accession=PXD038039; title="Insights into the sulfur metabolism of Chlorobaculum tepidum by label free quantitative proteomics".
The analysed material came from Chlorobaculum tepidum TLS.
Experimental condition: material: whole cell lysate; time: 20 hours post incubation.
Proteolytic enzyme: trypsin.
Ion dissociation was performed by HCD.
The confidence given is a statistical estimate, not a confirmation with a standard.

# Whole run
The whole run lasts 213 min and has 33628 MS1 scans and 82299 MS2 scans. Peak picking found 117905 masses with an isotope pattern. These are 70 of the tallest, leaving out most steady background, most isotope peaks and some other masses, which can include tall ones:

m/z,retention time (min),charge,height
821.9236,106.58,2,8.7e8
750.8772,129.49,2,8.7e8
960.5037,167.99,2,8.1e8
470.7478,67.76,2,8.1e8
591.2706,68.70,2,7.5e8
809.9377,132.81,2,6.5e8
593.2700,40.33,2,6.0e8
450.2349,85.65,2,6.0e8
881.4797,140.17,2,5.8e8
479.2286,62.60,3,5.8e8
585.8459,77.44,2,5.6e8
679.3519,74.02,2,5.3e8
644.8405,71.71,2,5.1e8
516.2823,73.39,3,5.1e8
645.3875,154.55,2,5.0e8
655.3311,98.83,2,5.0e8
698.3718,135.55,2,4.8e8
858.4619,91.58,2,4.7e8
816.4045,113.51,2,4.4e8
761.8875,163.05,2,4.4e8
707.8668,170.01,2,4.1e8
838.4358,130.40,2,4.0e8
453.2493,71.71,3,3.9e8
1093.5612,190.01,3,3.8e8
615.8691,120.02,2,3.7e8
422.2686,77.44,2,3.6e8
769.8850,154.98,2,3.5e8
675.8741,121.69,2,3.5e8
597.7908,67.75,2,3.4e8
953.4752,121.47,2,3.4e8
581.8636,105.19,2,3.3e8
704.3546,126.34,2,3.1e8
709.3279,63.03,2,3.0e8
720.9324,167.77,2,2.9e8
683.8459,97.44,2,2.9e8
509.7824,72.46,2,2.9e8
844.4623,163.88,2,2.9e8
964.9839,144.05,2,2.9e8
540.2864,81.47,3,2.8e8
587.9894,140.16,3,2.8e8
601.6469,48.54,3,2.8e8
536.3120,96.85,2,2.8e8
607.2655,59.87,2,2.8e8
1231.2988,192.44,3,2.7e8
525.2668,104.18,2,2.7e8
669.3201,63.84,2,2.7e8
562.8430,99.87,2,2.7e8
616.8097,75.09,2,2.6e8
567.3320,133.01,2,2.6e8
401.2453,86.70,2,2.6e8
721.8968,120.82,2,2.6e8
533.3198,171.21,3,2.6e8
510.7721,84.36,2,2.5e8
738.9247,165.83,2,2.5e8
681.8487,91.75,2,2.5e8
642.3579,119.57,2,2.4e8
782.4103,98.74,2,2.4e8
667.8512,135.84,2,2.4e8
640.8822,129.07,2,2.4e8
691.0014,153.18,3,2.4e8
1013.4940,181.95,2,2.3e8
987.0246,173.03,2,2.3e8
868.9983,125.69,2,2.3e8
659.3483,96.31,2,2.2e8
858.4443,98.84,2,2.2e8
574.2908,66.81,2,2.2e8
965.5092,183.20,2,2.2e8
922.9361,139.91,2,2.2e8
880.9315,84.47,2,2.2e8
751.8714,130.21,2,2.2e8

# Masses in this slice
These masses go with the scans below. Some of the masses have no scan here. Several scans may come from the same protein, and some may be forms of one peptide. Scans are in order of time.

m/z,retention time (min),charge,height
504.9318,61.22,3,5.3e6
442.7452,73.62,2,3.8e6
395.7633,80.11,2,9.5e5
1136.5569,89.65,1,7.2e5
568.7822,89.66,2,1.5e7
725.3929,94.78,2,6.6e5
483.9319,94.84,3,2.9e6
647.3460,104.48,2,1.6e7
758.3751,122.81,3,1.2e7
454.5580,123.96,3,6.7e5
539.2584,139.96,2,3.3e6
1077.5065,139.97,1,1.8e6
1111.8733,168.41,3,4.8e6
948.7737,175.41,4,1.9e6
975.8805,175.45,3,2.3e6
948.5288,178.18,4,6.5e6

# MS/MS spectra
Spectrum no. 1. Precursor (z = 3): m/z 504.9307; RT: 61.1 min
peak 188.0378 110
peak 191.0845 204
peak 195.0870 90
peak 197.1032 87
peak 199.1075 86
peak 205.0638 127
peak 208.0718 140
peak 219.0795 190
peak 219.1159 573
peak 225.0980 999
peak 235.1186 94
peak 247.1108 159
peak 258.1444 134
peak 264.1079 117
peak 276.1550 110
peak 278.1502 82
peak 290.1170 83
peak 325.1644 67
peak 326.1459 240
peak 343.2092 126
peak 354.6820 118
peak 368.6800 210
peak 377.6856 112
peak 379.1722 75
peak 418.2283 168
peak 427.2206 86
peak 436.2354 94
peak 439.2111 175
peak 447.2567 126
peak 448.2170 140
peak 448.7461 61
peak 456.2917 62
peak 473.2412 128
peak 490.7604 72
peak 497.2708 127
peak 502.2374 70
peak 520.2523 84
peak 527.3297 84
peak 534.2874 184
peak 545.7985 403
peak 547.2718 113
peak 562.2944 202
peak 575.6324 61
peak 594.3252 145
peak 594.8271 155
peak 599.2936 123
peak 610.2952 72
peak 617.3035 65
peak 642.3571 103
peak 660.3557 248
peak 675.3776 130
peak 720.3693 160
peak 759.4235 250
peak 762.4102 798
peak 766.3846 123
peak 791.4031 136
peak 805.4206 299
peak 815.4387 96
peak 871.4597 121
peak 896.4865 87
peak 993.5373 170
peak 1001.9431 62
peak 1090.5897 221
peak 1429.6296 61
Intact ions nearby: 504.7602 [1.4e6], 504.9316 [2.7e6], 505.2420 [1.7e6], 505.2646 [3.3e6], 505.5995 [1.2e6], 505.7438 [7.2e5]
Sequence: SHTPPPHVIEAAEK
Certainty: 0.99
Fragment matches:
peak 188.0378 110 (unknown)
peak 191.0845 204 (unknown)
peak 195.0870 90 (unknown)
peak 197.1032 87 (a2)
peak 199.1075 86 (internal TP)
peak 205.0638 127 (unknown)
peak 208.0718 140 (unknown)
peak 219.0795 190 (unknown)
peak 219.1159 573 (unknown)
peak 225.0980 999 (b2)
peak 235.1186 94 (internal PH)
peak 247.1108 159 (unknown)
peak 258.1444 134 (y2-H2O)
peak 264.1079 117 (unknown)
peak 276.1550 110 (y2)
peak 278.1502 82 (unknown)
peak 290.1170 83 (unknown)
peak 325.1644 67 (unknown)
peak 326.1459 240 (b3)
peak 343.2092 126 (unknown)
peak 354.6820 118 (unknown)
peak 368.6800 210 (b7-H2O^2)
peak 377.6856 112 (b7^2)
peak 379.1722 75 (unknown)
peak 418.2283 168 (y4)
peak 427.2206 86 (b8^2)
peak 436.2354 94 (unknown)
peak 439.2111 175 (unknown)
peak 447.2567 126 (unknown)
peak 448.2170 140 (unknown)
peak 448.7461 61 (y8^2)
peak 456.2917 62 (unknown)
peak 473.2412 128 (unknown)
peak 490.7604 72 (unknown)
peak 497.2708 127 (y9^2)
peak 502.2374 70 (b5-H2O)
peak 520.2523 84 (b5)
peak 527.3297 84 (unknown)
peak 534.2874 184 (unknown)
peak 545.7985 403 (y10^2)
peak 547.2718 113 (y5)
peak 562.2944 202 (unknown)
peak 575.6324 61 (unknown)
peak 594.3252 145 (y11^2)
peak 594.8271 155 (y11^2+i)
peak 599.2936 123 (b6-H2O)
peak 610.2952 72 (unknown)
peak 617.3035 65 (b6)
peak 642.3571 103 (unknown)
peak 660.3557 248 (y6)
peak 675.3776 130 (unknown)
peak 720.3693 160 (unknown)
peak 759.4235 250 (y7)
peak 762.4102 798 (unknown)
peak 766.3846 123 (unknown)
peak 791.4031 136 (unknown)
peak 805.4206 299 (unknown)
peak 815.4387 96 (unknown)
peak 871.4597 121 (unknown)
peak 896.4865 87 (y8)
peak 993.5373 170 (y9)
peak 1001.9431 62 (unknown)
peak 1090.5897 221 (y10)
peak 1429.6296 61 (unknown)
Likely interfering peptide: M[Oxidation]AAWSVNSK/2 at m/z 505.24, with 219.0795: b2, 290.1170: b3, 447.2567: y4, 534.2874: y5, 720.3693: y6, 791.4031: y7

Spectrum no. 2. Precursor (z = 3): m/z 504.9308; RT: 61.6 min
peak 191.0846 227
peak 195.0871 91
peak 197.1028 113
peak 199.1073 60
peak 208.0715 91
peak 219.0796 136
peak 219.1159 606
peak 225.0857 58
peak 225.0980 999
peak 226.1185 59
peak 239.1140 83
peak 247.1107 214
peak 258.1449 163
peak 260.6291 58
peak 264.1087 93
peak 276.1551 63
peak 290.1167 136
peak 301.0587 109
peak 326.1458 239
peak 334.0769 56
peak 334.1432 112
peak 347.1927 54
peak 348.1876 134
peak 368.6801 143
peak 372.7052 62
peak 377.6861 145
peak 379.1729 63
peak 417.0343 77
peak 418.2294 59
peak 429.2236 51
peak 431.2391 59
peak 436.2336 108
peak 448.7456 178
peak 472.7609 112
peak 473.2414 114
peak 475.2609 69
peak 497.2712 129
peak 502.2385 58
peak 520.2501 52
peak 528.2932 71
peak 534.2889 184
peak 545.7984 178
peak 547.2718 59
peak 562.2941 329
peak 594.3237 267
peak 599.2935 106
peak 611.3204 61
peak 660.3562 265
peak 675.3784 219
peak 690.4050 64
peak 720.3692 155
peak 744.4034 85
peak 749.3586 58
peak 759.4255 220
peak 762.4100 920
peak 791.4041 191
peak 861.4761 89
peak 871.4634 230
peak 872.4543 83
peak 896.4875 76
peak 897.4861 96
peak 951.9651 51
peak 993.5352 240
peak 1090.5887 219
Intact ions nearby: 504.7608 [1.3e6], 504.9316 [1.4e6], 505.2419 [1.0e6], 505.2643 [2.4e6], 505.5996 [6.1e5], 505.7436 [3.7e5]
The same precursor as scan 1. Recurring here: scan 1's y7, y8, y8^2, y9, y9^2, y10, y10^2 and y11^2.
Sequence: SHTPPPHVIEAAEK
Certainty: 0.99
Fragment matches:
peak 191.0846 227 (unknown)
peak 195.0871 91 (unknown)
peak 197.1028 113 (a2)
peak 199.1073 60 (internal TP)
peak 208.0715 91 (unknown)
peak 219.0796 136 (unknown)
peak 219.1159 606 (unknown)
peak 225.0857 58 (unknown)
peak 225.0980 999 (b2)
peak 226.1185 59 (unknown)
peak 239.1140 83 (internal HT)
peak 247.1107 214 (unknown)
peak 258.1449 163 (y2-H2O)
peak 260.6291 58 (b5^2)
peak 264.1087 93 (unknown)
peak 276.1551 63 (y2)
peak 290.1167 136 (unknown)
peak 301.0587 109 (unknown)
peak 326.1458 239 (b3)
peak 334.0769 56 (unknown)
peak 334.1432 112 (unknown)
peak 347.1927 54 (y3)
peak 348.1876 134 (unknown)
peak 368.6801 143 (b7-H2O^2)
peak 372.7052 62 (unknown)
peak 377.6861 145 (b7^2)
peak 379.1729 63 (unknown)
peak 417.0343 77 (unknown)
peak 418.2294 59 (y4)
peak 429.2236 51 (internal PPPH)
peak 431.2391 59 (internal PPHV)
peak 436.2336 108 (unknown)
peak 448.7456 178 (y8^2)
peak 472.7609 112 (unknown)
peak 473.2414 114 (unknown)
peak 475.2609 69 (unknown)
peak 497.2712 129 (y9^2)
peak 502.2385 58 (b5-H2O)
peak 520.2501 52 (b5)
peak 528.2932 71 (internal PPPHV)
peak 534.2889 184 (unknown)
peak 545.7984 178 (y10^2)
peak 547.2718 59 (y5)
peak 562.2941 329 (unknown)
peak 594.3237 267 (y11^2)
peak 599.2935 106 (b6-H2O)
peak 611.3204 61 (unknown)
peak 660.3562 265 (y6)
peak 675.3784 219 (unknown)
peak 690.4050 64 (unknown)
peak 720.3692 155 (unknown)
peak 744.4034 85 (unknown)
peak 749.3586 58 (unknown)
peak 759.4255 220 (y7)
peak 762.4100 920 (unknown)
peak 791.4041 191 (unknown)
peak 861.4761 89 (unknown)
peak 871.4634 230 (unknown)
peak 872.4543 83 (unknown)
peak 896.4875 76 (y8)
peak 897.4861 96 (unknown)
peak 951.9651 51 (unknown)
peak 993.5352 240 (y9)
peak 1090.5887 219 (y10)
Likely interfering peptide: M[Oxidation]VSISNVSR/2 at m/z 504.76, with 247.1107: b2, 334.1432: b3, 475.2609: y4, 562.2941: y5, 675.3784: y6, 762.4100: y7, 861.4761: y8

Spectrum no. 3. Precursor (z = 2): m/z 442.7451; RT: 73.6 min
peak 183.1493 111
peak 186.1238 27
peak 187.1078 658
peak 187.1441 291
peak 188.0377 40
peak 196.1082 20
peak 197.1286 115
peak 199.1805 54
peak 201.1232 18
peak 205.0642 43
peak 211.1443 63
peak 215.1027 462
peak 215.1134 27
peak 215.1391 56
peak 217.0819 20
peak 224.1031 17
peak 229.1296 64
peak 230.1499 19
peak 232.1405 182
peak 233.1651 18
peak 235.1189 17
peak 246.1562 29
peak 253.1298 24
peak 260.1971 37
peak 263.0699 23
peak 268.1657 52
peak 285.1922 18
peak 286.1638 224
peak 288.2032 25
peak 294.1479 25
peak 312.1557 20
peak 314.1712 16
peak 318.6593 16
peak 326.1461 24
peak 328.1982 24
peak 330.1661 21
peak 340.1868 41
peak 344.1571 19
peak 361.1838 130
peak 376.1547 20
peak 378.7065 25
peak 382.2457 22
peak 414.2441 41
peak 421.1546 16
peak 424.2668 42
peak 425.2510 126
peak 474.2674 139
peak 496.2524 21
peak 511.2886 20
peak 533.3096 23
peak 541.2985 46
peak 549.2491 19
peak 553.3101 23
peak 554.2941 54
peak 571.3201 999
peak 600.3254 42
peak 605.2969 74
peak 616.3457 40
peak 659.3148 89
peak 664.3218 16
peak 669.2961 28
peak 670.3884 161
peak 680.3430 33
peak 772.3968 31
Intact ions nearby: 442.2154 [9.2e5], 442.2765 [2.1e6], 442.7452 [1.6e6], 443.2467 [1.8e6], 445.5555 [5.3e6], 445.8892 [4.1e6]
Sequence: DVVPLEGR
Certainty: 0.99
Fragment matches:
peak 183.1493 111 (internal PL-CO)
peak 186.1238 27 (unknown)
peak 187.1078 658 (a2)
peak 187.1441 291 (unknown)
peak 188.0377 40 (unknown)
peak 196.1082 20 (unknown)
peak 197.1286 115 (internal VP)
peak 199.1805 54 (unknown)
peak 201.1232 18 (unknown)
peak 205.0642 43 (unknown)
peak 211.1443 63 (internal PL)
peak 215.1027 462 (b2)
peak 215.1134 27 (y2-NH3)
peak 215.1391 56 (unknown)
peak 217.0819 20 (unknown)
peak 224.1031 17 (unknown)
peak 229.1296 64 (unknown)
peak 230.1499 19 (unknown)
peak 232.1405 182 (y2)
peak 233.1651 18 (unknown)
peak 235.1189 17 (unknown)
peak 246.1562 29 (unknown)
peak 253.1298 24 (unknown)
peak 260.1971 37 (unknown)
peak 263.0699 23 (unknown)
peak 268.1657 52 (unknown)
peak 285.1922 18 (unknown)
peak 286.1638 224 (y5^2)
peak 288.2032 25 (unknown)
peak 294.1479 25 (unknown)
peak 312.1557 20 (unknown)
peak 314.1712 16 (b3)
peak 318.6593 16 (unknown)
peak 326.1461 24 (unknown)
peak 328.1982 24 (unknown)
peak 330.1661 21 (unknown)
peak 340.1868 41 (internal PLE)
peak 344.1571 19 (y3-NH3)
peak 361.1838 130 (y3)
peak 376.1547 20 (unknown)
peak 378.7065 25 (unknown)
peak 382.2457 22 (unknown)
peak 414.2441 41 (unknown)
peak 421.1546 16 (unknown)
peak 424.2668 42 (unknown)
peak 425.2510 126 (unknown)
peak 474.2674 139 (y4)
peak 496.2524 21 (unknown)
peak 511.2886 20 (unknown)
peak 533.3096 23 (unknown)
peak 541.2985 46 (unknown)
peak 549.2491 19 (unknown)
peak 553.3101 23 (y5-H2O)
peak 554.2941 54 (y5-NH3)
peak 571.3201 999 (y5)
peak 600.3254 42 (unknown)
peak 605.2969 74 (unknown)
peak 616.3457 40 (unknown)
peak 659.3148 89 (unknown)
peak 664.3218 16 (unknown)
peak 669.2961 28 (unknown)
peak 670.3884 161 (y6)
peak 680.3430 33 (unknown)
peak 772.3968 31 (unknown)

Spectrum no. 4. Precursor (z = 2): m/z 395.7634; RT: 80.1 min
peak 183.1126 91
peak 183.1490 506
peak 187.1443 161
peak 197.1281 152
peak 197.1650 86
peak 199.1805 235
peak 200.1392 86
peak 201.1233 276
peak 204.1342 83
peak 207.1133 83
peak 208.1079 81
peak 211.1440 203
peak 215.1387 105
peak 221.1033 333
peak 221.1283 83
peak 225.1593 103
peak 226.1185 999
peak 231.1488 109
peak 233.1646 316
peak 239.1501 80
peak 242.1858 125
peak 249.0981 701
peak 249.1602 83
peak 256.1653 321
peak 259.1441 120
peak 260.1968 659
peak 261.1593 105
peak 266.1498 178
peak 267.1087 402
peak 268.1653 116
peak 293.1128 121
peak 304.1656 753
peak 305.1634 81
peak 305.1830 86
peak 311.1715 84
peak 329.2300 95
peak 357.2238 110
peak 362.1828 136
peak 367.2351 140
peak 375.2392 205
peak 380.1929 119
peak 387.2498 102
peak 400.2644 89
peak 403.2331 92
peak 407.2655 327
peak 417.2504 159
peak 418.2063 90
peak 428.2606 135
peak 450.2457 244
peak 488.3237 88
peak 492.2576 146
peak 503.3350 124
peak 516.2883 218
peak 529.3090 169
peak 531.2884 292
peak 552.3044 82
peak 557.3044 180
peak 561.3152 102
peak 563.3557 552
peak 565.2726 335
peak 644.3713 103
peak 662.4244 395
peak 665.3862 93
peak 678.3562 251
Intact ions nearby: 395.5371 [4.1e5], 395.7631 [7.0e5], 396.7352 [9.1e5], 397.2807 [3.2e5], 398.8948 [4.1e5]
Sequence: KVGVFLK
Certainty: 0.98
Fragment matches:
peak 183.1126 91 (unknown)
peak 183.1490 506 (unknown)
peak 187.1443 161 (unknown)
peak 197.1281 152 (unknown)
peak 197.1650 86 (unknown)
peak 199.1805 235 (unknown)
peak 200.1392 86 (unknown)
peak 201.1233 276 (unknown)
peak 204.1342 83 (unknown)
peak 207.1133 83 (unknown)
peak 208.1079 81 (unknown)
peak 211.1440 203 (b2-NH3)
peak 215.1387 105 (unknown)
peak 221.1033 333 (unknown)
peak 221.1283 83 (unknown)
peak 225.1593 103 (unknown)
peak 226.1185 999 (unknown)
peak 231.1488 109 (unknown)
peak 233.1646 316 (unknown)
peak 239.1501 80 (unknown)
peak 242.1858 125 (y2-H2O)
peak 249.0981 701 (unknown)
peak 249.1602 83 (unknown)
peak 256.1653 321 (unknown)
peak 259.1441 120 (unknown)
peak 260.1968 659 (y2)
peak 261.1593 105 (unknown)
peak 266.1498 178 (unknown)
peak 267.1087 402 (unknown)
peak 268.1653 116 (b3-NH3)
peak 293.1128 121 (unknown)
peak 304.1656 753 (unknown)
peak 305.1634 81 (unknown)
peak 305.1830 86 (unknown)
peak 311.1715 84 (unknown)
peak 329.2300 95 (unknown)
peak 357.2238 110 (unknown)
peak 362.1828 136 (unknown)
peak 367.2351 140 (b4-NH3)
peak 375.2392 205 (unknown)
peak 380.1929 119 (unknown)
peak 387.2498 102 (prec-NH3^2)
peak 400.2644 89 (unknown)
peak 403.2331 92 (unknown)
peak 407.2655 327 (y3)
peak 417.2504 159 (unknown)
peak 418.2063 90 (unknown)
peak 428.2606 135 (unknown)
peak 450.2457 244 (unknown)
peak 488.3237 88 (y4-H2O)
peak 492.2576 146 (unknown)
peak 503.3350 124 (unknown)
peak 516.2883 218 (unknown)
peak 529.3090 169 (unknown)
peak 531.2884 292 (unknown)
peak 552.3044 82 (unknown)
peak 557.3044 180 (unknown)
peak 561.3152 102 (unknown)
peak 563.3557 552 (y5)
peak 565.2726 335 (unknown)
peak 644.3713 103 (unknown)
peak 662.4244 395 (y6)
peak 665.3862 93 (unknown)
peak 678.3562 251 (unknown)

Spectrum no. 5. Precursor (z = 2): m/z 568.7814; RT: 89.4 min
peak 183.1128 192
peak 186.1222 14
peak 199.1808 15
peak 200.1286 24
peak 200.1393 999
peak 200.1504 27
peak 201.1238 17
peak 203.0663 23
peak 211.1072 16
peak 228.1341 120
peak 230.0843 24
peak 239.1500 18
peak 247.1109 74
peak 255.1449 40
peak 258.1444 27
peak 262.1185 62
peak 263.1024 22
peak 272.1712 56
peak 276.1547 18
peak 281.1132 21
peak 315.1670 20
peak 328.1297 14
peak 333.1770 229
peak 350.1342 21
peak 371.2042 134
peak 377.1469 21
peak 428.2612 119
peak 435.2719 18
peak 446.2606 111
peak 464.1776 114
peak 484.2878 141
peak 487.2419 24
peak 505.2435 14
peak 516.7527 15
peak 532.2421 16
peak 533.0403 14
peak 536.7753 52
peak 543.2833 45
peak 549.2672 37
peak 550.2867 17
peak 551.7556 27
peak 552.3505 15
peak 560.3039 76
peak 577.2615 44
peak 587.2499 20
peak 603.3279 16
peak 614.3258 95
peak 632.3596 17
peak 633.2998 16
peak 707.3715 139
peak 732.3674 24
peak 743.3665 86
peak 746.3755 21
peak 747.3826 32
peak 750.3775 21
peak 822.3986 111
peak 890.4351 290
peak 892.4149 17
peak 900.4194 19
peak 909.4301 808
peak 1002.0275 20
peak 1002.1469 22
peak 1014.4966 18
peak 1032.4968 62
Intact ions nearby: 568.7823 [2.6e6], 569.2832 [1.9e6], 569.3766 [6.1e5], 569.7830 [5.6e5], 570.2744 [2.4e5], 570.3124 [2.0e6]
Sequence: NISDFNIGEK
Certainty: 0.99
Fragment matches:
peak 183.1128 192 (internal IS-H2O)
peak 186.1222 14 (unknown)
peak 199.1808 15 (unknown)
peak 200.1286 24 (unknown)
peak 200.1393 999 (a2)
peak 200.1504 27 (unknown)
peak 201.1238 17 (internal IS)
peak 203.0663 23 (internal SD)
peak 211.1072 16 (b2-NH3)
peak 228.1341 120 (b2)
peak 230.0843 24 (unknown)
peak 239.1500 18 (unknown)
peak 247.1109 74 (unknown)
peak 255.1449 40 (unknown)
peak 258.1444 27 (y2-H2O)
peak 262.1185 62 (internal FN)
peak 263.1024 22 (internal DF)
peak 272.1712 56 (unknown)
peak 276.1547 18 (y2)
peak 281.1132 21 (unknown)
peak 315.1670 20 (b3)
peak 328.1297 14 (unknown)
peak 333.1770 229 (y3)
peak 350.1342 21 (internal SDF)
peak 371.2042 134 (unknown)
peak 377.1469 21 (internal DFN)
peak 428.2612 119 (unknown)
peak 435.2719 18 (unknown)
peak 446.2606 111 (y4)
peak 464.1776 114 (internal SDFN)
peak 484.2878 141 (unknown)
peak 487.2419 24 (unknown)
peak 505.2435 14 (unknown)
peak 516.7527 15 (unknown)
peak 532.2421 16 (unknown)
peak 533.0403 14 (unknown)
peak 536.7753 52 (unknown)
peak 543.2833 45 (unknown)
peak 549.2672 37 (a5)
peak 550.2867 17 (unknown)
peak 551.7556 27 (unknown)
peak 552.3505 15 (unknown)
peak 560.3039 76 (y5)
peak 577.2615 44 (b5)
peak 587.2499 20 (unknown)
peak 603.3279 16 (unknown)
peak 614.3258 95 (unknown)
peak 632.3596 17 (unknown)
peak 633.2998 16 (unknown)
peak 707.3715 139 (y6)
peak 732.3674 24 (unknown)
peak 743.3665 86 (unknown)
peak 746.3755 21 (unknown)
peak 747.3826 32 (unknown)
peak 750.3775 21 (unknown)
peak 822.3986 111 (y7)
peak 890.4351 290 (unknown)
peak 892.4149 17 (unknown)
peak 900.4194 19 (unknown)
peak 909.4301 808 (y8)
peak 1002.0275 20 (unknown)
peak 1002.1469 22 (unknown)
peak 1014.4966 18 (unknown)
peak 1032.4968 62 (unknown)

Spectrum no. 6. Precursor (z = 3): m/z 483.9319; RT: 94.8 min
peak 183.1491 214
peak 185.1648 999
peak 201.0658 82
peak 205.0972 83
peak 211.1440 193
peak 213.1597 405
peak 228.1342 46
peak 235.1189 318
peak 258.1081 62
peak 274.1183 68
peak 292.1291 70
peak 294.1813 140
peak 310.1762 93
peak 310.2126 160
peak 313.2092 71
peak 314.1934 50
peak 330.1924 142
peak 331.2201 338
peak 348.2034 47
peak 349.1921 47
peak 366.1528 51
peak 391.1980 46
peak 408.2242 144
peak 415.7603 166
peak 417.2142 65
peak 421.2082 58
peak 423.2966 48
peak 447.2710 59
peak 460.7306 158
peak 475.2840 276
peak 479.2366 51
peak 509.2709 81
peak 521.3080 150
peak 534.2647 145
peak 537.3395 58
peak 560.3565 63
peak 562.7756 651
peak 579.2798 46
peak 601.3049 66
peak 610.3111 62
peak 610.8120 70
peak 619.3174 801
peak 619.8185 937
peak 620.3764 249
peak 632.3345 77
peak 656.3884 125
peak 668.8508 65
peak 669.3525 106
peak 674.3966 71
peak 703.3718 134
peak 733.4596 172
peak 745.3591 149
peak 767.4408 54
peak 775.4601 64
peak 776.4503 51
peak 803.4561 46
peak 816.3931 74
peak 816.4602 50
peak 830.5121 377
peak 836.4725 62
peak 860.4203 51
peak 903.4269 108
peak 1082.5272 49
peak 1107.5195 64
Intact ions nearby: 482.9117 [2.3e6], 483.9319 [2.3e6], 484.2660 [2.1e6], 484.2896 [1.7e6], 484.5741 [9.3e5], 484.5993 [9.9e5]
Sequence: LVIGFSAGSTADRR
Certainty: 0.99
Fragment matches:
peak 183.1491 214 (unknown)
peak 185.1648 999 (a2)
peak 201.0658 82 (unknown)
peak 205.0972 83 (internal GF)
peak 211.1440 193 (unknown)
peak 213.1597 405 (b2)
peak 228.1342 46 (unknown)
peak 235.1189 318 (unknown)
peak 258.1081 62 (unknown)
peak 274.1183 68 (internal GFS-H2O)
peak 292.1291 70 (internal GFS)
peak 294.1813 140 (unknown)
peak 310.1762 93 (unknown)
peak 310.2126 160 (unknown)
peak 313.2092 71 (y2-H2O)
peak 314.1934 50 (y2-NH3)
peak 330.1924 142 (unknown)
peak 331.2201 338 (y2)
peak 348.2034 47 (unknown)
peak 349.1921 47 (unknown)
peak 366.1528 51 (unknown)
peak 391.1980 46 (unknown)
peak 408.2242 144 (unknown)
peak 415.7603 166 (unknown)
peak 417.2142 65 (y8^2)
peak 421.2082 58 (unknown)
peak 423.2966 48 (unknown)
peak 447.2710 59 (unknown)
peak 460.7306 158 (y9^2)
peak 475.2840 276 (unknown)
peak 479.2366 51 (unknown)
peak 509.2709 81 (unknown)
peak 521.3080 150 (unknown)
peak 534.2647 145 (y10^2)
peak 537.3395 58 (unknown)
peak 560.3565 63 (unknown)
peak 562.7756 651 (y11^2)
peak 579.2798 46 (unknown)
peak 601.3049 66 (y5-NH3)
peak 610.3111 62 (y12-H2O^2)
peak 610.8120 70 (y12-H2O^2+i)
peak 619.3174 801 (y12^2)
peak 619.8185 937 (y12^2+i)
peak 620.3764 249 (unknown)
peak 632.3345 77 (unknown)
peak 656.3884 125 (unknown)
peak 668.8508 65 (y13^2)
peak 669.3525 106 (unknown)
peak 674.3966 71 (unknown)
peak 703.3718 134 (unknown)
peak 733.4596 172 (unknown)
peak 745.3591 149 (y7-NH3)
peak 767.4408 54 (unknown)
peak 775.4601 64 (unknown)
peak 776.4503 51 (unknown)
peak 803.4561 46 (unknown)
peak 816.3931 74 (y8-NH3)
peak 816.4602 50 (unknown)
peak 830.5121 377 (unknown)
peak 836.4725 62 (unknown)
peak 860.4203 51 (unknown)
peak 903.4269 108 (y9-NH3)
peak 1082.5272 49 (unknown)
peak 1107.5195 64 (y11-NH3)

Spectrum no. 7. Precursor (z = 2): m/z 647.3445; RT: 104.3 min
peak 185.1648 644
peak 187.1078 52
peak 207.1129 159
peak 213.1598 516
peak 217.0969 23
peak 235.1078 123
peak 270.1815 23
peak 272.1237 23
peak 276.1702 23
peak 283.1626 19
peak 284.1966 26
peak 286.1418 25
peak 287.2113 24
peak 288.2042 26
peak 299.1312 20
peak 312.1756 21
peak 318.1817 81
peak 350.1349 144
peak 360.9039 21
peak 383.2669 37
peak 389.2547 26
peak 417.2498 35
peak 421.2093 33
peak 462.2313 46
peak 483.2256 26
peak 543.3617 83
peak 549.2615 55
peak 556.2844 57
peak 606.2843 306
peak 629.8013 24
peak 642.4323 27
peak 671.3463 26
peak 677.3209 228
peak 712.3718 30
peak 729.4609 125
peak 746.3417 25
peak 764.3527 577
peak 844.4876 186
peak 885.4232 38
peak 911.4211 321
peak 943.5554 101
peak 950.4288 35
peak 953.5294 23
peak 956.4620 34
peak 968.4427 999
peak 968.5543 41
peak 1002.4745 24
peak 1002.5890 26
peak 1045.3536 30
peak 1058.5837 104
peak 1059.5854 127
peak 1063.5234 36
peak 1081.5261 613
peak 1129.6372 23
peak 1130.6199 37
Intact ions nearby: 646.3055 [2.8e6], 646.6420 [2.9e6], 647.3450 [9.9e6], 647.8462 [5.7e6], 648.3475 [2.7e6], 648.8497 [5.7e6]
Sequence: LVIGFSAGSTADR
Certainty: 0.99
Fragment matches:
peak 185.1648 644 (a2)
peak 187.1078 52 (unknown)
peak 207.1129 159 (unknown)
peak 213.1598 516 (b2)
peak 217.0969 23 (unknown)
peak 235.1078 123 (unknown)
peak 270.1815 23 (internal VIG)
peak 272.1237 23 (unknown)
peak 276.1702 23 (unknown)
peak 283.1626 19 (unknown)
peak 284.1966 26 (unknown)
peak 286.1418 25 (unknown)
peak 287.2113 24 (unknown)
peak 288.2042 26 (unknown)
peak 299.1312 20 (unknown)
peak 312.1756 21 (unknown)
peak 318.1817 81 (internal IGF)
peak 350.1349 144 (unknown)
peak 360.9039 21 (unknown)
peak 383.2669 37 (b4)
peak 389.2547 26 (unknown)
peak 417.2498 35 (internal VIGF)
peak 421.2093 33 (unknown)
peak 462.2313 46 (y4)
peak 483.2256 26 (unknown)
peak 543.3617 83 (unknown)
peak 549.2615 55 (y5)
peak 556.2844 57 (unknown)
peak 606.2843 306 (y6)
peak 629.8013 24 (unknown)
peak 642.4323 27 (unknown)
peak 671.3463 26 (unknown)
peak 677.3209 228 (y7)
peak 712.3718 30 (unknown)
peak 729.4609 125 (unknown)
peak 746.3417 25 (y8-H2O)
peak 764.3527 577 (y8)
peak 844.4876 186 (unknown)
peak 885.4232 38 (unknown)
peak 911.4211 321 (y9)
peak 943.5554 101 (unknown)
peak 950.4288 35 (y10-H2O)
peak 953.5294 23 (unknown)
peak 956.4620 34 (unknown)
peak 968.4427 999 (y10)
peak 968.5543 41 (unknown)
peak 1002.4745 24 (unknown)
peak 1002.5890 26 (unknown)
peak 1045.3536 30 (unknown)
peak 1058.5837 104 (unknown)
peak 1059.5854 127 (unknown)
peak 1063.5234 36 (y11-H2O)
peak 1081.5261 613 (y11)
peak 1129.6372 23 (unknown)
peak 1130.6199 37 (unknown)
Likely interfering peptide: YADVDSVGVVIR/2 at m/z 646.85, with 235.1078: b2, 288.2042: y2, 350.1349: b3, 543.3617: y5, 642.4323: y6, 729.4609: y7, 844.4876: y8, 943.5554: y9, 1058.5837: y10

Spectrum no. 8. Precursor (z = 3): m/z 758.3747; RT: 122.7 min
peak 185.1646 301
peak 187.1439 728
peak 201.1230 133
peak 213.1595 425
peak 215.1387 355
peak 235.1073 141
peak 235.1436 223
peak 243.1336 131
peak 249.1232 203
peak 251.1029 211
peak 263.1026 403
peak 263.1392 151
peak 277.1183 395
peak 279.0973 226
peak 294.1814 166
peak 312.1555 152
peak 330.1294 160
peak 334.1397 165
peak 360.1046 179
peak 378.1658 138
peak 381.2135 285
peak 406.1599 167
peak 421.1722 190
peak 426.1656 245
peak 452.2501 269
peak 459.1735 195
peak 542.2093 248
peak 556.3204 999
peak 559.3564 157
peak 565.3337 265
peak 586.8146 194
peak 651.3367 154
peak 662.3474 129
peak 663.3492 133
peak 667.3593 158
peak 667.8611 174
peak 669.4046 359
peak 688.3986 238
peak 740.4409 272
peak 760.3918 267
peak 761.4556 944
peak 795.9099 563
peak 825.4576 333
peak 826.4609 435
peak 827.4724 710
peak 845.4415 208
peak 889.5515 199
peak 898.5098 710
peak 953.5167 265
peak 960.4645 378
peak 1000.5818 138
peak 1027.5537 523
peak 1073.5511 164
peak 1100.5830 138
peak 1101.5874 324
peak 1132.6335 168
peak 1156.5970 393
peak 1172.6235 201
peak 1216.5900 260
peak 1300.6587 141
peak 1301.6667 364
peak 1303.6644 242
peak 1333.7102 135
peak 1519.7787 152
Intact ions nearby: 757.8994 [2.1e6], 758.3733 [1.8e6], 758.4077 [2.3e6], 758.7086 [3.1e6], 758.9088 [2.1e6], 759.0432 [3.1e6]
Sequence: SAFDYVAGENSDQKPVLASFK
Certainty: 0.99
Fragment matches:
peak 185.1646 301 (unknown)
peak 187.1439 728 (unknown)
peak 201.1230 133 (unknown)
peak 213.1595 425 (unknown)
peak 215.1387 355 (unknown)
peak 235.1073 141 (unknown)
peak 235.1436 223 (unknown)
peak 243.1336 131 (unknown)
peak 249.1232 203 (unknown)
peak 251.1029 211 (unknown)
peak 263.1026 403 (unknown)
peak 263.1392 151 (unknown)
peak 277.1183 395 (unknown)
peak 279.0973 226 (unknown)
peak 294.1814 166 (y2)
peak 312.1555 152 (unknown)
peak 330.1294 160 (unknown)
peak 334.1397 165 (internal AFD)
peak 360.1046 179 (unknown)
peak 378.1658 138 (internal DYV)
peak 381.2135 285 (y3)
peak 406.1599 167 (unknown)
peak 421.1722 190 (b4)
peak 426.1656 245 (internal FDY)
peak 452.2501 269 (y4)
peak 459.1735 195 (unknown)
peak 542.2093 248 (unknown)
peak 556.3204 999 (unknown)
peak 559.3564 157 (unknown)
peak 565.3337 265 (y5)
peak 586.8146 194 (unknown)
peak 651.3367 154 (unknown)
peak 662.3474 129 (unknown)
peak 663.3492 133 (unknown)
peak 667.3593 158 (y12^2)
peak 667.8611 174 (y12^2+i)
peak 669.4046 359 (unknown)
peak 688.3986 238 (unknown)
peak 740.4409 272 (unknown)
peak 760.3918 267 (y14^2)
peak 761.4556 944 (y7)
peak 795.9099 563 (y15^2)
peak 825.4576 333 (unknown)
peak 826.4609 435 (unknown)
peak 827.4724 710 (unknown)
peak 845.4415 208 (y16^2)
peak 889.5515 199 (y8)
peak 898.5098 710 (unknown)
peak 953.5167 265 (unknown)
peak 960.4645 378 (unknown)
peak 1000.5818 138 (y9-NH3)
peak 1027.5537 523 (unknown)
peak 1073.5511 164 (unknown)
peak 1100.5830 138 (unknown)
peak 1101.5874 324 (unknown)
peak 1132.6335 168 (y10)
peak 1156.5970 393 (unknown)
peak 1172.6235 201 (unknown)
peak 1216.5900 260 (unknown)
peak 1300.6587 141 (unknown)
peak 1301.6667 364 (unknown)
peak 1303.6644 242 (unknown)
peak 1333.7102 135 (y12)
peak 1519.7787 152 (y14)

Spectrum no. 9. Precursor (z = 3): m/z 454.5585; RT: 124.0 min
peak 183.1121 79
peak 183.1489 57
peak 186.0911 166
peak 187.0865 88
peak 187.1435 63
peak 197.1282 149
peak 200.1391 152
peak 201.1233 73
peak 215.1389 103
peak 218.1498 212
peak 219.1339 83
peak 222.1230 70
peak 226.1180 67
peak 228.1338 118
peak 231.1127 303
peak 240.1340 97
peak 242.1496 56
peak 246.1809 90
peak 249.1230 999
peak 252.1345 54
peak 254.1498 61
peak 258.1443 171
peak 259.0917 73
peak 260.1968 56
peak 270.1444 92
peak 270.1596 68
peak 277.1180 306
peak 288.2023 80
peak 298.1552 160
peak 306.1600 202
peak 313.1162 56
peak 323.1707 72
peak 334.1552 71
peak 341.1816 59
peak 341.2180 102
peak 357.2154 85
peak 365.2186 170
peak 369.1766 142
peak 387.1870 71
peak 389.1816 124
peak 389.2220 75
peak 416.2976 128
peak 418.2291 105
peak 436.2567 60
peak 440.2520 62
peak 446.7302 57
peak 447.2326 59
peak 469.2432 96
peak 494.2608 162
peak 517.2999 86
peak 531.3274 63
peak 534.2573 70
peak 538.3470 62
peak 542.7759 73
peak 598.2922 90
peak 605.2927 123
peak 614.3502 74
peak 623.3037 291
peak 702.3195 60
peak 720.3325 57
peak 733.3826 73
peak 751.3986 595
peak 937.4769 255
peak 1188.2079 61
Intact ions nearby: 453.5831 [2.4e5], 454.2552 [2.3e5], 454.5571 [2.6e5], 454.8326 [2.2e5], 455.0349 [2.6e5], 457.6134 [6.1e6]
Sequence: FEFWKEEFAK isolated at M+1
Certainty: 0.99
Fragment matches:
peak 183.1121 79 (y3^2)
peak 183.1489 57 (unknown)
peak 186.0911 166 (unknown)
peak 187.0865 88 (unknown)
peak 187.1435 63 (unknown)
peak 197.1282 149 (unknown)
peak 200.1391 152 (y2-H2O)
peak 201.1233 73 (y2-NH3)
peak 215.1389 103 (unknown)
peak 218.1498 212 (y2)
peak 219.1339 83 (unknown)
peak 222.1230 70 (unknown)
peak 226.1180 67 (unknown)
peak 228.1338 118 (unknown)
peak 231.1127 303 (unknown)
peak 240.1340 97 (internal KE-H2O)
peak 242.1496 56 (unknown)
peak 246.1809 90 (unknown)
peak 249.1230 999 (a2)
peak 252.1345 54 (unknown)
peak 254.1498 61 (unknown)
peak 258.1443 171 (internal KE)
peak 259.0917 73 (internal EE)
peak 260.1968 56 (unknown)
peak 270.1444 92 (unknown)
peak 270.1596 68 (unknown)
peak 277.1180 306 (b2)
peak 288.2023 80 (unknown)
peak 298.1552 160 (unknown)
peak 306.1600 202 (internal FW-CO)
peak 313.1162 56 (unknown)
peak 323.1707 72 (unknown)
peak 334.1552 71 (internal FW)
peak 341.1816 59 (unknown)
peak 341.2180 102 (unknown)
peak 357.2154 85 (unknown)
peak 365.2186 170 (y3)
peak 369.1766 142 (internal KEE-H2O)
peak 387.1870 71 (internal KEE)
peak 389.1816 124 (unknown)
peak 389.2220 75 (unknown)
peak 416.2976 128 (unknown)
peak 418.2291 105 (unknown)
peak 436.2567 60 (unknown)
peak 440.2520 62 (unknown)
peak 446.7302 57 (unknown)
peak 447.2326 59 (unknown)
peak 469.2432 96 (y7^2)
peak 494.2608 162 (y4)
peak 517.2999 86 (unknown)
peak 531.3274 63 (unknown)
peak 534.2573 70 (internal KEEF)
peak 538.3470 62 (unknown)
peak 542.7759 73 (y8^2)
peak 598.2922 90 (y9-H2O^2)
peak 605.2927 123 (y5-H2O)
peak 614.3502 74 (unknown)
peak 623.3037 291 (y5)
peak 702.3195 60 (unknown)
peak 720.3325 57 (unknown)
peak 733.3826 73 (y6-H2O)
peak 751.3986 595 (y6)
peak 937.4769 255 (y7)
peak 1188.2079 61 (unknown)

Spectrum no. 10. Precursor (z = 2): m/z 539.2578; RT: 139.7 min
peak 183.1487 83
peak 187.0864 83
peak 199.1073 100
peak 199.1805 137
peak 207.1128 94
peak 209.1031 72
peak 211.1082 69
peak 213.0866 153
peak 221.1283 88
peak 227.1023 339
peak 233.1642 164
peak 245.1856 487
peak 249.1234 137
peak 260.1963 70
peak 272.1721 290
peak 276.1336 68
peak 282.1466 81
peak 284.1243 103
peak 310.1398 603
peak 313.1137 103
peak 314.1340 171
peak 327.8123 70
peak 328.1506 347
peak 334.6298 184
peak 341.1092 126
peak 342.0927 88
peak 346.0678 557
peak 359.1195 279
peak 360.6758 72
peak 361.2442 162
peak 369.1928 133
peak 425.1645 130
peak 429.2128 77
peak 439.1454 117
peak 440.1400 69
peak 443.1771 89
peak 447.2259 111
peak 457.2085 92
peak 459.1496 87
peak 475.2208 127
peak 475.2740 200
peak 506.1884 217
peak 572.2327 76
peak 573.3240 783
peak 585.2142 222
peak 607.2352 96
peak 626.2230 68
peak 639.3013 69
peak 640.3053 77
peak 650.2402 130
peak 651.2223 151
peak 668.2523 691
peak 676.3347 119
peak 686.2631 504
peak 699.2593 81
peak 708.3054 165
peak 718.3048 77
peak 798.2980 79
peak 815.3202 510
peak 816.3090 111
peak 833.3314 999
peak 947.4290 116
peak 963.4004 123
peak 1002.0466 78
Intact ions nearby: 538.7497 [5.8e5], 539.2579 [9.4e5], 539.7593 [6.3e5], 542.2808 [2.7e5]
Sequence: QDDPETFIL
Certainty: 0.99
Fragment matches:
peak 183.1487 83 (unknown)
peak 187.0864 83 (unknown)
peak 199.1073 100 (unknown)
peak 199.1805 137 (unknown)
peak 207.1128 94 (unknown)
peak 209.1031 72 (unknown)
peak 211.1082 69 (unknown)
peak 213.0866 153 (unknown)
peak 221.1283 88 (unknown)
peak 227.1023 339 (unknown)
peak 233.1642 164 (unknown)
peak 245.1856 487 (y2)
peak 249.1234 137 (unknown)
peak 260.1963 70 (unknown)
peak 272.1721 290 (unknown)
peak 276.1336 68 (unknown)
peak 282.1466 81 (unknown)
peak 284.1243 103 (unknown)
peak 310.1398 603 (internal PET-H2O)
peak 313.1137 103 (unknown)
peak 314.1340 171 (unknown)
peak 327.8123 70 (unknown)
peak 328.1506 347 (internal PET)
peak 334.6298 184 (unknown)
peak 341.1092 126 (b3-H2O)
peak 342.0927 88 (b3-NH3)
peak 346.0678 557 (unknown)
peak 359.1195 279 (b3)
peak 360.6758 72 (unknown)
peak 361.2442 162 (unknown)
peak 369.1928 133 (unknown)
peak 425.1645 130 (unknown)
peak 429.2128 77 (unknown)
peak 439.1454 117 (b4-NH3)
peak 440.1400 69 (unknown)
peak 443.1771 89 (internal DPET)
peak 447.2259 111 (unknown)
peak 457.2085 92 (unknown)
peak 459.1496 87 (unknown)
peak 475.2208 127 (internal PETF)
peak 475.2740 200 (unknown)
peak 506.1884 217 (unknown)
peak 572.2327 76 (unknown)
peak 573.3240 783 (unknown)
peak 585.2142 222 (b5)
peak 607.2352 96 (unknown)
peak 626.2230 68 (unknown)
peak 639.3013 69 (unknown)
peak 640.3053 77 (unknown)
peak 650.2402 130 (unknown)
peak 651.2223 151 (unknown)
peak 668.2523 691 (b6-H2O)
peak 676.3347 119 (unknown)
peak 686.2631 504 (b6)
peak 699.2593 81 (unknown)
peak 708.3054 165 (unknown)
peak 718.3048 77 (unknown)
peak 798.2980 79 (unknown)
peak 815.3202 510 (b7-H2O)
peak 816.3090 111 (b7-NH3)
peak 833.3314 999 (b7)
peak 947.4290 116 (unknown)
peak 963.4004 123 (unknown)
peak 1002.0466 78 (unknown)

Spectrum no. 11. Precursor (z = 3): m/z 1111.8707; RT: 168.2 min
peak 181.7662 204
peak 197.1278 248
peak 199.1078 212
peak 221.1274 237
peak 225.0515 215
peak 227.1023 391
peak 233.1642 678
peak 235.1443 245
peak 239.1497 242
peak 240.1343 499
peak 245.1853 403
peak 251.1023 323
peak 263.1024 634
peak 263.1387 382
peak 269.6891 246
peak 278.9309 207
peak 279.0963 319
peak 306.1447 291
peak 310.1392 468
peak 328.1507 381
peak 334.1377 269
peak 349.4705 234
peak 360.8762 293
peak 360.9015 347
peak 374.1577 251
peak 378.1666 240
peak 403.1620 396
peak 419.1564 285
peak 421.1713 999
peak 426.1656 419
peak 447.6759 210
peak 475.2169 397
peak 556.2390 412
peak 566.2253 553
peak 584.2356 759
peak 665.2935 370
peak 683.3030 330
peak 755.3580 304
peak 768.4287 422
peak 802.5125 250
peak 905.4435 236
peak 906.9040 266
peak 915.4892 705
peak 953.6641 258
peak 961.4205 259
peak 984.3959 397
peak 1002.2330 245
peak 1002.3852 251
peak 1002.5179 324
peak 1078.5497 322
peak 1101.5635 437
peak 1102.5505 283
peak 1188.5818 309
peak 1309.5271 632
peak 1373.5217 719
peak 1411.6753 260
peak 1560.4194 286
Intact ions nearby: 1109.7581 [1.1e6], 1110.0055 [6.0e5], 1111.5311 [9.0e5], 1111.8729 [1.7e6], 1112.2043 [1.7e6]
Sequence: SAFDYVAGENSDQKPVLASFKQDDPETFIL isolated at M+2
Certainty: 0.45
Alternatives: SAFDYVAGEN[Deamidated]SDQKPVLASFKQDDPETFIL isolated at M+1, probability 0.10
Either deamidation, or the instrument picked a heavier isotope.
Fragment matches under the best match:
peak 181.7662 204 (unknown)
peak 197.1278 248 (unknown)
peak 199.1078 212 (unknown)
peak 221.1274 237 (unknown)
peak 225.0515 215 (unknown)
peak 227.1023 391 (unknown)
peak 233.1642 678 (unknown)
peak 235.1443 245 (unknown)
peak 239.1497 242 (unknown)
peak 240.1343 499 (unknown)
peak 245.1853 403 (y2)
peak 251.1023 323 (unknown)
peak 263.1024 634 (unknown)
peak 263.1387 382 (unknown)
peak 269.6891 246 (unknown)
peak 278.9309 207 (unknown)
peak 279.0963 319 (unknown)
peak 306.1447 291 (b3)
peak 310.1392 468 (internal PET-H2O)
peak 328.1507 381 (internal PET)
peak 334.1377 269 (internal AFD)
peak 349.4705 234 (unknown)
peak 360.8762 293 (unknown)
peak 360.9015 347 (unknown)
peak 374.1577 251 (unknown)
peak 378.1666 240 (internal DYV)
peak 403.1620 396 (b4-H2O)
peak 419.1564 285 (unknown)
peak 421.1713 999 (b4)
peak 426.1656 419 (internal FDY)
peak 447.6759 210 (unknown)
peak 475.2169 397 (internal PETF)
peak 556.2390 412 (a5)
peak 566.2253 553 (b5-H2O)
peak 584.2356 759 (b5)
peak 665.2935 370 (b6-H2O)
peak 683.3030 330 (b6)
peak 755.3580 304 (unknown)
peak 768.4287 422 (unknown)
peak 802.5125 250 (unknown)
peak 905.4435 236 (unknown)
peak 906.9040 266 (unknown)
peak 915.4892 705 (unknown)
peak 953.6641 258 (unknown)
peak 961.4205 259 (unknown)
peak 984.3959 397 (unknown)
peak 1002.2330 245 (unknown)
peak 1002.3852 251 (unknown)
peak 1002.5179 324 (unknown)
peak 1078.5497 322 (unknown)
peak 1101.5635 437 (unknown)
peak 1102.5505 283 (unknown)
peak 1188.5818 309 (y10-NH3)
peak 1309.5271 632 (unknown)
peak 1373.5217 719 (unknown)
peak 1411.6753 260 (unknown)
peak 1560.4194 286 (unknown)

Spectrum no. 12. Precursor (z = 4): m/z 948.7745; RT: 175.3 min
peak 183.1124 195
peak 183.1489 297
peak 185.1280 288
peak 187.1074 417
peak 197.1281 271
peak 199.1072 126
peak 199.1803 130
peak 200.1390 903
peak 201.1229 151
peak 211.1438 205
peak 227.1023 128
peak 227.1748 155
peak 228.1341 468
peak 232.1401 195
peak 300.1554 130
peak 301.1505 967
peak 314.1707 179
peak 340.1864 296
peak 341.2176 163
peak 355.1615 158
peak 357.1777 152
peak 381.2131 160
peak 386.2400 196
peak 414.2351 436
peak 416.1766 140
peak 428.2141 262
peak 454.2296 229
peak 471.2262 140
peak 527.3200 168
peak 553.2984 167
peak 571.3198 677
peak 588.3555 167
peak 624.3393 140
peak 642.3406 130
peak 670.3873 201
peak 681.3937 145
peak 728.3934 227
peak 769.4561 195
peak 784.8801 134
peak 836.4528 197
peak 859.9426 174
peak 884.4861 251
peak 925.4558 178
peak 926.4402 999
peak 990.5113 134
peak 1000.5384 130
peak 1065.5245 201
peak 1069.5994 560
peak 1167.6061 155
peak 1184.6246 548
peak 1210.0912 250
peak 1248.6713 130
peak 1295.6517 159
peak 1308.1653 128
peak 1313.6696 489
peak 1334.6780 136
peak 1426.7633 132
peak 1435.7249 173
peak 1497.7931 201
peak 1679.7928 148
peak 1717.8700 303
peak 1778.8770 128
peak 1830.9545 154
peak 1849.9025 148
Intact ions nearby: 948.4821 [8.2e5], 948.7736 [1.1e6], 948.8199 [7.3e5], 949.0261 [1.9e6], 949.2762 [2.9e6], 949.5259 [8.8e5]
Against scan 3, this peptide measures about 2907.59 Da heavier. The peaks in common include scan 3's y2, y5 and y6.
Sequence: SVNILISEAQLKPEQVVILGYAIEN[Deamidated]GKDVVPLEGR
Certainty: 0.99
Fragment matches:
peak 183.1124 195 (internal IS-H2O)
peak 183.1489 297 (internal PL-CO)
peak 185.1280 288 (internal AI)
peak 187.1074 417 (b2)
peak 197.1281 271 (internal VP)
peak 199.1072 126 (internal PE-CO)
peak 199.1803 130 (internal IL-CO)
peak 200.1390 903 (internal NI-CO)
peak 201.1229 151 (internal IS)
peak 211.1438 205 (internal PL)
peak 227.1023 128 (internal PE)
peak 227.1748 155 (internal IL)
peak 228.1341 468 (internal NI)
peak 232.1401 195 (y2)
peak 300.1554 130 (internal LEG)
peak 301.1505 967 (b3)
peak 314.1707 179 (internal AIE)
peak 340.1864 296 (internal PLE)
peak 341.2176 163 (internal NIL)
peak 355.1615 158 (internal PEQ)
peak 357.1777 152 (internal EQV)
peak 381.2131 160 (unknown)
peak 386.2400 196 (a4)
peak 414.2351 436 (b4)
peak 416.1766 140 (internal SEAQ)
peak 428.2141 262 (unknown)
peak 454.2296 229 (internal PEQV)
peak 471.2262 140 (unknown)
peak 527.3200 168 (b5)
peak 553.2984 167 (internal PEQVV)
peak 571.3198 677 (y5)
peak 588.3555 167 (unknown)
peak 624.3393 140 (unknown)
peak 642.3406 130 (unknown)
peak 670.3873 201 (y6)
peak 681.3937 145 (unknown)
peak 728.3934 227 (unknown)
peak 769.4561 195 (y7)
peak 784.8801 134 (unknown)
peak 836.4528 197 (unknown)
peak 859.9426 174 (unknown)
peak 884.4861 251 (y8)
peak 925.4558 178 (unknown)
peak 926.4402 999 (unknown)
peak 990.5113 134 (unknown)
peak 1000.5384 130 (unknown)
peak 1065.5245 201 (unknown)
peak 1069.5994 560 (y10)
peak 1167.6061 155 (y11-NH3)
peak 1184.6246 548 (y11)
peak 1210.0912 250 (unknown)
peak 1248.6713 130 (y23^2)
peak 1295.6517 159 (y12-H2O)
peak 1308.1653 128 (unknown)
peak 1313.6696 489 (y12)
peak 1334.6780 136 (unknown)
peak 1426.7633 132 (y13)
peak 1435.7249 173 (unknown)
peak 1497.7931 201 (y14)
peak 1679.7928 148 (unknown)
peak 1717.8700 303 (y16)
peak 1778.8770 128 (unknown)
peak 1830.9545 154 (y17)
peak 1849.9025 148 (unknown)

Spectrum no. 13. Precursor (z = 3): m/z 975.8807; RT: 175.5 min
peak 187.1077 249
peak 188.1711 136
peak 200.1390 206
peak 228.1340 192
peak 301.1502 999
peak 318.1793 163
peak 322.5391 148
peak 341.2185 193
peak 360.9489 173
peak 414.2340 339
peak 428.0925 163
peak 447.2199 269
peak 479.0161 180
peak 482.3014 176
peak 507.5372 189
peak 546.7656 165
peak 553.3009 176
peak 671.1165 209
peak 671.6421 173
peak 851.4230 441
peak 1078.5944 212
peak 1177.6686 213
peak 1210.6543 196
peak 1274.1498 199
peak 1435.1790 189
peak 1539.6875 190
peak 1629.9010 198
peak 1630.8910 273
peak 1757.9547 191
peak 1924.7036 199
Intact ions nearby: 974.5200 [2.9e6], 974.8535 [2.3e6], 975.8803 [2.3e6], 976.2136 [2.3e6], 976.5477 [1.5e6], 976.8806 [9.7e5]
Relative to scan 12, this peptide measures about 866.45 Da lighter. Shared peaks include scan 12's b2, b3 and b4. Moved by the same mass: that scan's y11 to 318.1793 (y3 here), y12 to 447.2199 (y4 here), y16 to 851.4230 (y8 here).
Sequence: SVNILISEAQLKPEQVVILGYAIENGK
Certainty: 0.90
Fragment matches:
peak 187.1077 249 (b2)
peak 188.1711 136 (unknown)
peak 200.1390 206 (internal NI-CO)
peak 228.1340 192 (internal NI)
peak 301.1502 999 (b3)
peak 318.1793 163 (y3)
peak 322.5391 148 (unknown)
peak 341.2185 193 (internal NIL)
peak 360.9489 173 (unknown)
peak 414.2340 339 (b4)
peak 428.0925 163 (unknown)
peak 447.2199 269 (y4)
peak 479.0161 180 (unknown)
peak 482.3014 176 (unknown)
peak 507.5372 189 (unknown)
peak 546.7656 165 (unknown)
peak 553.3009 176 (internal PEQVV)
peak 671.1165 209 (unknown)
peak 671.6421 173 (unknown)
peak 851.4230 441 (y8)
peak 1078.5944 212 (unknown)
peak 1177.6686 213 (unknown)
peak 1210.6543 196 (unknown)
peak 1274.1498 199 (unknown)
peak 1435.1790 189 (unknown)
peak 1539.6875 190 (unknown)
peak 1629.9010 198 (y15)
peak 1630.8910 273 (y15+i)
peak 1757.9547 191 (unknown)
peak 1924.7036 199 (unknown)

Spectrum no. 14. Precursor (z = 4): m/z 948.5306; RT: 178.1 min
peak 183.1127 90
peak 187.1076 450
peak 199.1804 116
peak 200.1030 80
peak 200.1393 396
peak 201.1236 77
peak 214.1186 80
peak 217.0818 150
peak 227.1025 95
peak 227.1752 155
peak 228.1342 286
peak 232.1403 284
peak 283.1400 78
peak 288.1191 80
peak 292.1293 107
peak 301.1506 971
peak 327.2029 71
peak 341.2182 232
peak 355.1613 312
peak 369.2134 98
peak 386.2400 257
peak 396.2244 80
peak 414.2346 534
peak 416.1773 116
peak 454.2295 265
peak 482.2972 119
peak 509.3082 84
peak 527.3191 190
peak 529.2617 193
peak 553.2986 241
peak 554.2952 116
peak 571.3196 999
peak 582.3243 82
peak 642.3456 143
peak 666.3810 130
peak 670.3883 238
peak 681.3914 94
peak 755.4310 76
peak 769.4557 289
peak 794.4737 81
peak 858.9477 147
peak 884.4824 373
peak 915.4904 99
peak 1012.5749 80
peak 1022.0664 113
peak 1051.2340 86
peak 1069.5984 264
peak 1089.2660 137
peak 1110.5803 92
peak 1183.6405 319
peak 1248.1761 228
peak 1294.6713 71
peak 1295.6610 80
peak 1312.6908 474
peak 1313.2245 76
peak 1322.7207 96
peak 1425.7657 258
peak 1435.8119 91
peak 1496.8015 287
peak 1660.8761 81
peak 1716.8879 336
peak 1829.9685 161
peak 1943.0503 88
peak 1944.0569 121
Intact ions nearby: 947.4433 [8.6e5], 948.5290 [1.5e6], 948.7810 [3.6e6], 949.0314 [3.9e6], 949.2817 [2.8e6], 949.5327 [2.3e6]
Against scan 12, the neutral mass is about 0.98 Da lighter. Recurring here: that scan's b4, b5, y2, y5, y6, y7, y8 and y10. Shifted by that mass: scan 12's y11 to 1183.6405, y12 to 1312.6908, y13 to 1425.7657, y14 to 1496.8015, y16 to 1716.8879.
Sequence: SVNILISEAQLKPEQVVILGYAIENGKDVVPLEGR
Certainty: 0.99
Fragment matches:
peak 183.1127 90 (internal IS-H2O)
peak 187.1076 450 (b2)
peak 199.1804 116 (internal IL-CO)
peak 200.1030 80 (internal AQ)
peak 200.1393 396 (internal NI-CO)
peak 201.1236 77 (internal IS)
peak 214.1186 80 (internal VN)
peak 217.0818 150 (internal SE)
peak 227.1025 95 (internal PE)
peak 227.1752 155 (internal IL)
peak 228.1342 286 (internal NI)
peak 232.1403 284 (y2)
peak 283.1400 78 (b3-H2O)
peak 288.1191 80 (internal SEA)
peak 292.1293 107 (internal GYA)
peak 301.1506 971 (b3)
peak 327.2029 71 (internal VNI)
peak 341.2182 232 (internal NIL)
peak 355.1613 312 (internal PEQ)
peak 369.2134 98 (unknown)
peak 386.2400 257 (a4)
peak 396.2244 80 (b4-H2O)
peak 414.2346 534 (b4)
peak 416.1773 116 (internal SEAQ)
peak 454.2295 265 (internal PEQV)
peak 482.2972 119 (unknown)
peak 509.3082 84 (b5-H2O)
peak 527.3191 190 (b5)
peak 529.2617 193 (unknown)
peak 553.2986 241 (internal PEQVV)
peak 554.2952 116 (y5-NH3)
peak 571.3196 999 (y5)
peak 582.3243 82 (unknown)
peak 642.3456 143 (unknown)
peak 666.3810 130 (internal PEQVVI)
peak 670.3883 238 (y6)
peak 681.3914 94 (unknown)
peak 755.4310 76 (unknown)
peak 769.4557 289 (y7)
peak 794.4737 81 (unknown)
peak 858.9477 147 (y16^2)
peak 884.4824 373 (y8)
peak 915.4904 99 (y17^2)
peak 1012.5749 80 (y9)
peak 1022.0664 113 (unknown)
peak 1051.2340 86 (y29^3)
peak 1069.5984 264 (y10)
peak 1089.2660 137 (unknown)
peak 1110.5803 92 (unknown)
peak 1183.6405 319 (y11)
peak 1248.1761 228 (y23^2)
peak 1294.6713 71 (y12-H2O)
peak 1295.6610 80 (y12-NH3)
peak 1312.6908 474 (y12)
peak 1313.2245 76 (unknown)
peak 1322.7207 96 (unknown)
peak 1425.7657 258 (y13)
peak 1435.8119 91 (unknown)
peak 1496.8015 287 (y14)
peak 1660.8761 81 (unknown)
peak 1716.8879 336 (y16)
peak 1829.9685 161 (y17)
peak 1943.0503 88 (y18)
peak 1944.0569 121 (y18+i)

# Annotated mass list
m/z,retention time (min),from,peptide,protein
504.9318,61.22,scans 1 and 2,SHTPPPHVIEAAEK,"Hydrogenase, iron-sulfur binding protein, putative (Q8KD09)"
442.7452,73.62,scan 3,DVVPLEGR,"Hydrogenase, iron-sulfur binding protein, putative (Q8KD09)"
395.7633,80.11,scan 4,KVGVFLK,"Hydrogenase, iron-sulfur binding protein, putative (Q8KD09)"
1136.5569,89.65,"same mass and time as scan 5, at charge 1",NISDFNIGEK,"Hydrogenase, iron-sulfur binding protein, putative (Q8KD09)"
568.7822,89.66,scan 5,NISDFNIGEK,"Hydrogenase, iron-sulfur binding protein, putative (Q8KD09)"
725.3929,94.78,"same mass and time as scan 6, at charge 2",LVIGFSAGSTADRR,"Hydrogenase, iron-sulfur binding protein, putative (Q8KD09)"
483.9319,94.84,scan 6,LVIGFSAGSTADRR,"Hydrogenase, iron-sulfur binding protein, putative (Q8KD09)"
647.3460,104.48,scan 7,LVIGFSAGSTADR,"Hydrogenase, iron-sulfur binding protein, putative (Q8KD09)"
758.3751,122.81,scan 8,SAFDYVAGENSDQKPVLASFK,"Hydrogenase, iron-sulfur binding protein, putative (Q8KD09)"
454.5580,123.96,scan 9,FEFWKEEFAK isolated at M+1,"Hydrogenase, iron-sulfur binding protein, putative (Q8KD09)"
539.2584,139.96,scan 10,QDDPETFIL,"Hydrogenase, iron-sulfur binding protein, putative (Q8KD09)"
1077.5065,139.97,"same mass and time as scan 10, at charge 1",QDDPETFIL,"Hydrogenase, iron-sulfur binding protein, putative (Q8KD09)"
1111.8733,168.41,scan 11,SAFDYVAGENSDQKPVLASFKQDDPETFIL isolated at M+2 (only a guess),"Hydrogenase, iron-sulfur binding protein, putative (Q8KD09), if the peptide is right"
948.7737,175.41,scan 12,SVNILISEAQLKPEQVVILGYAIEN[Deamidated]GKDVVPLEGR,"Hydrogenase, iron-sulfur binding protein, putative (Q8KD09)"
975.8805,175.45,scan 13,SVNILISEAQLKPEQVVILGYAIENGK,"Hydrogenase, iron-sulfur binding protein, putative (Q8KD09)"
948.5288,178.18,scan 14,SVNILISEAQLKPEQVVILGYAIENGKDVVPLEGR,"Hydrogenase, iron-sulfur binding protein, putative (Q8KD09)"

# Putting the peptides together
- Scans 1, 2, 3, 4, 5, 6, 7, 8, 9, 10, 12, 13 and 14: 11 peptides of Hydrogenase, iron-sulfur binding protein, putative (CT1248, Q8KD09). These scans cover residues 22-35, 74-80, 86-130, 133-146, 156-165 and 247-276 of its 276 residues. Scan 11 may belong here too.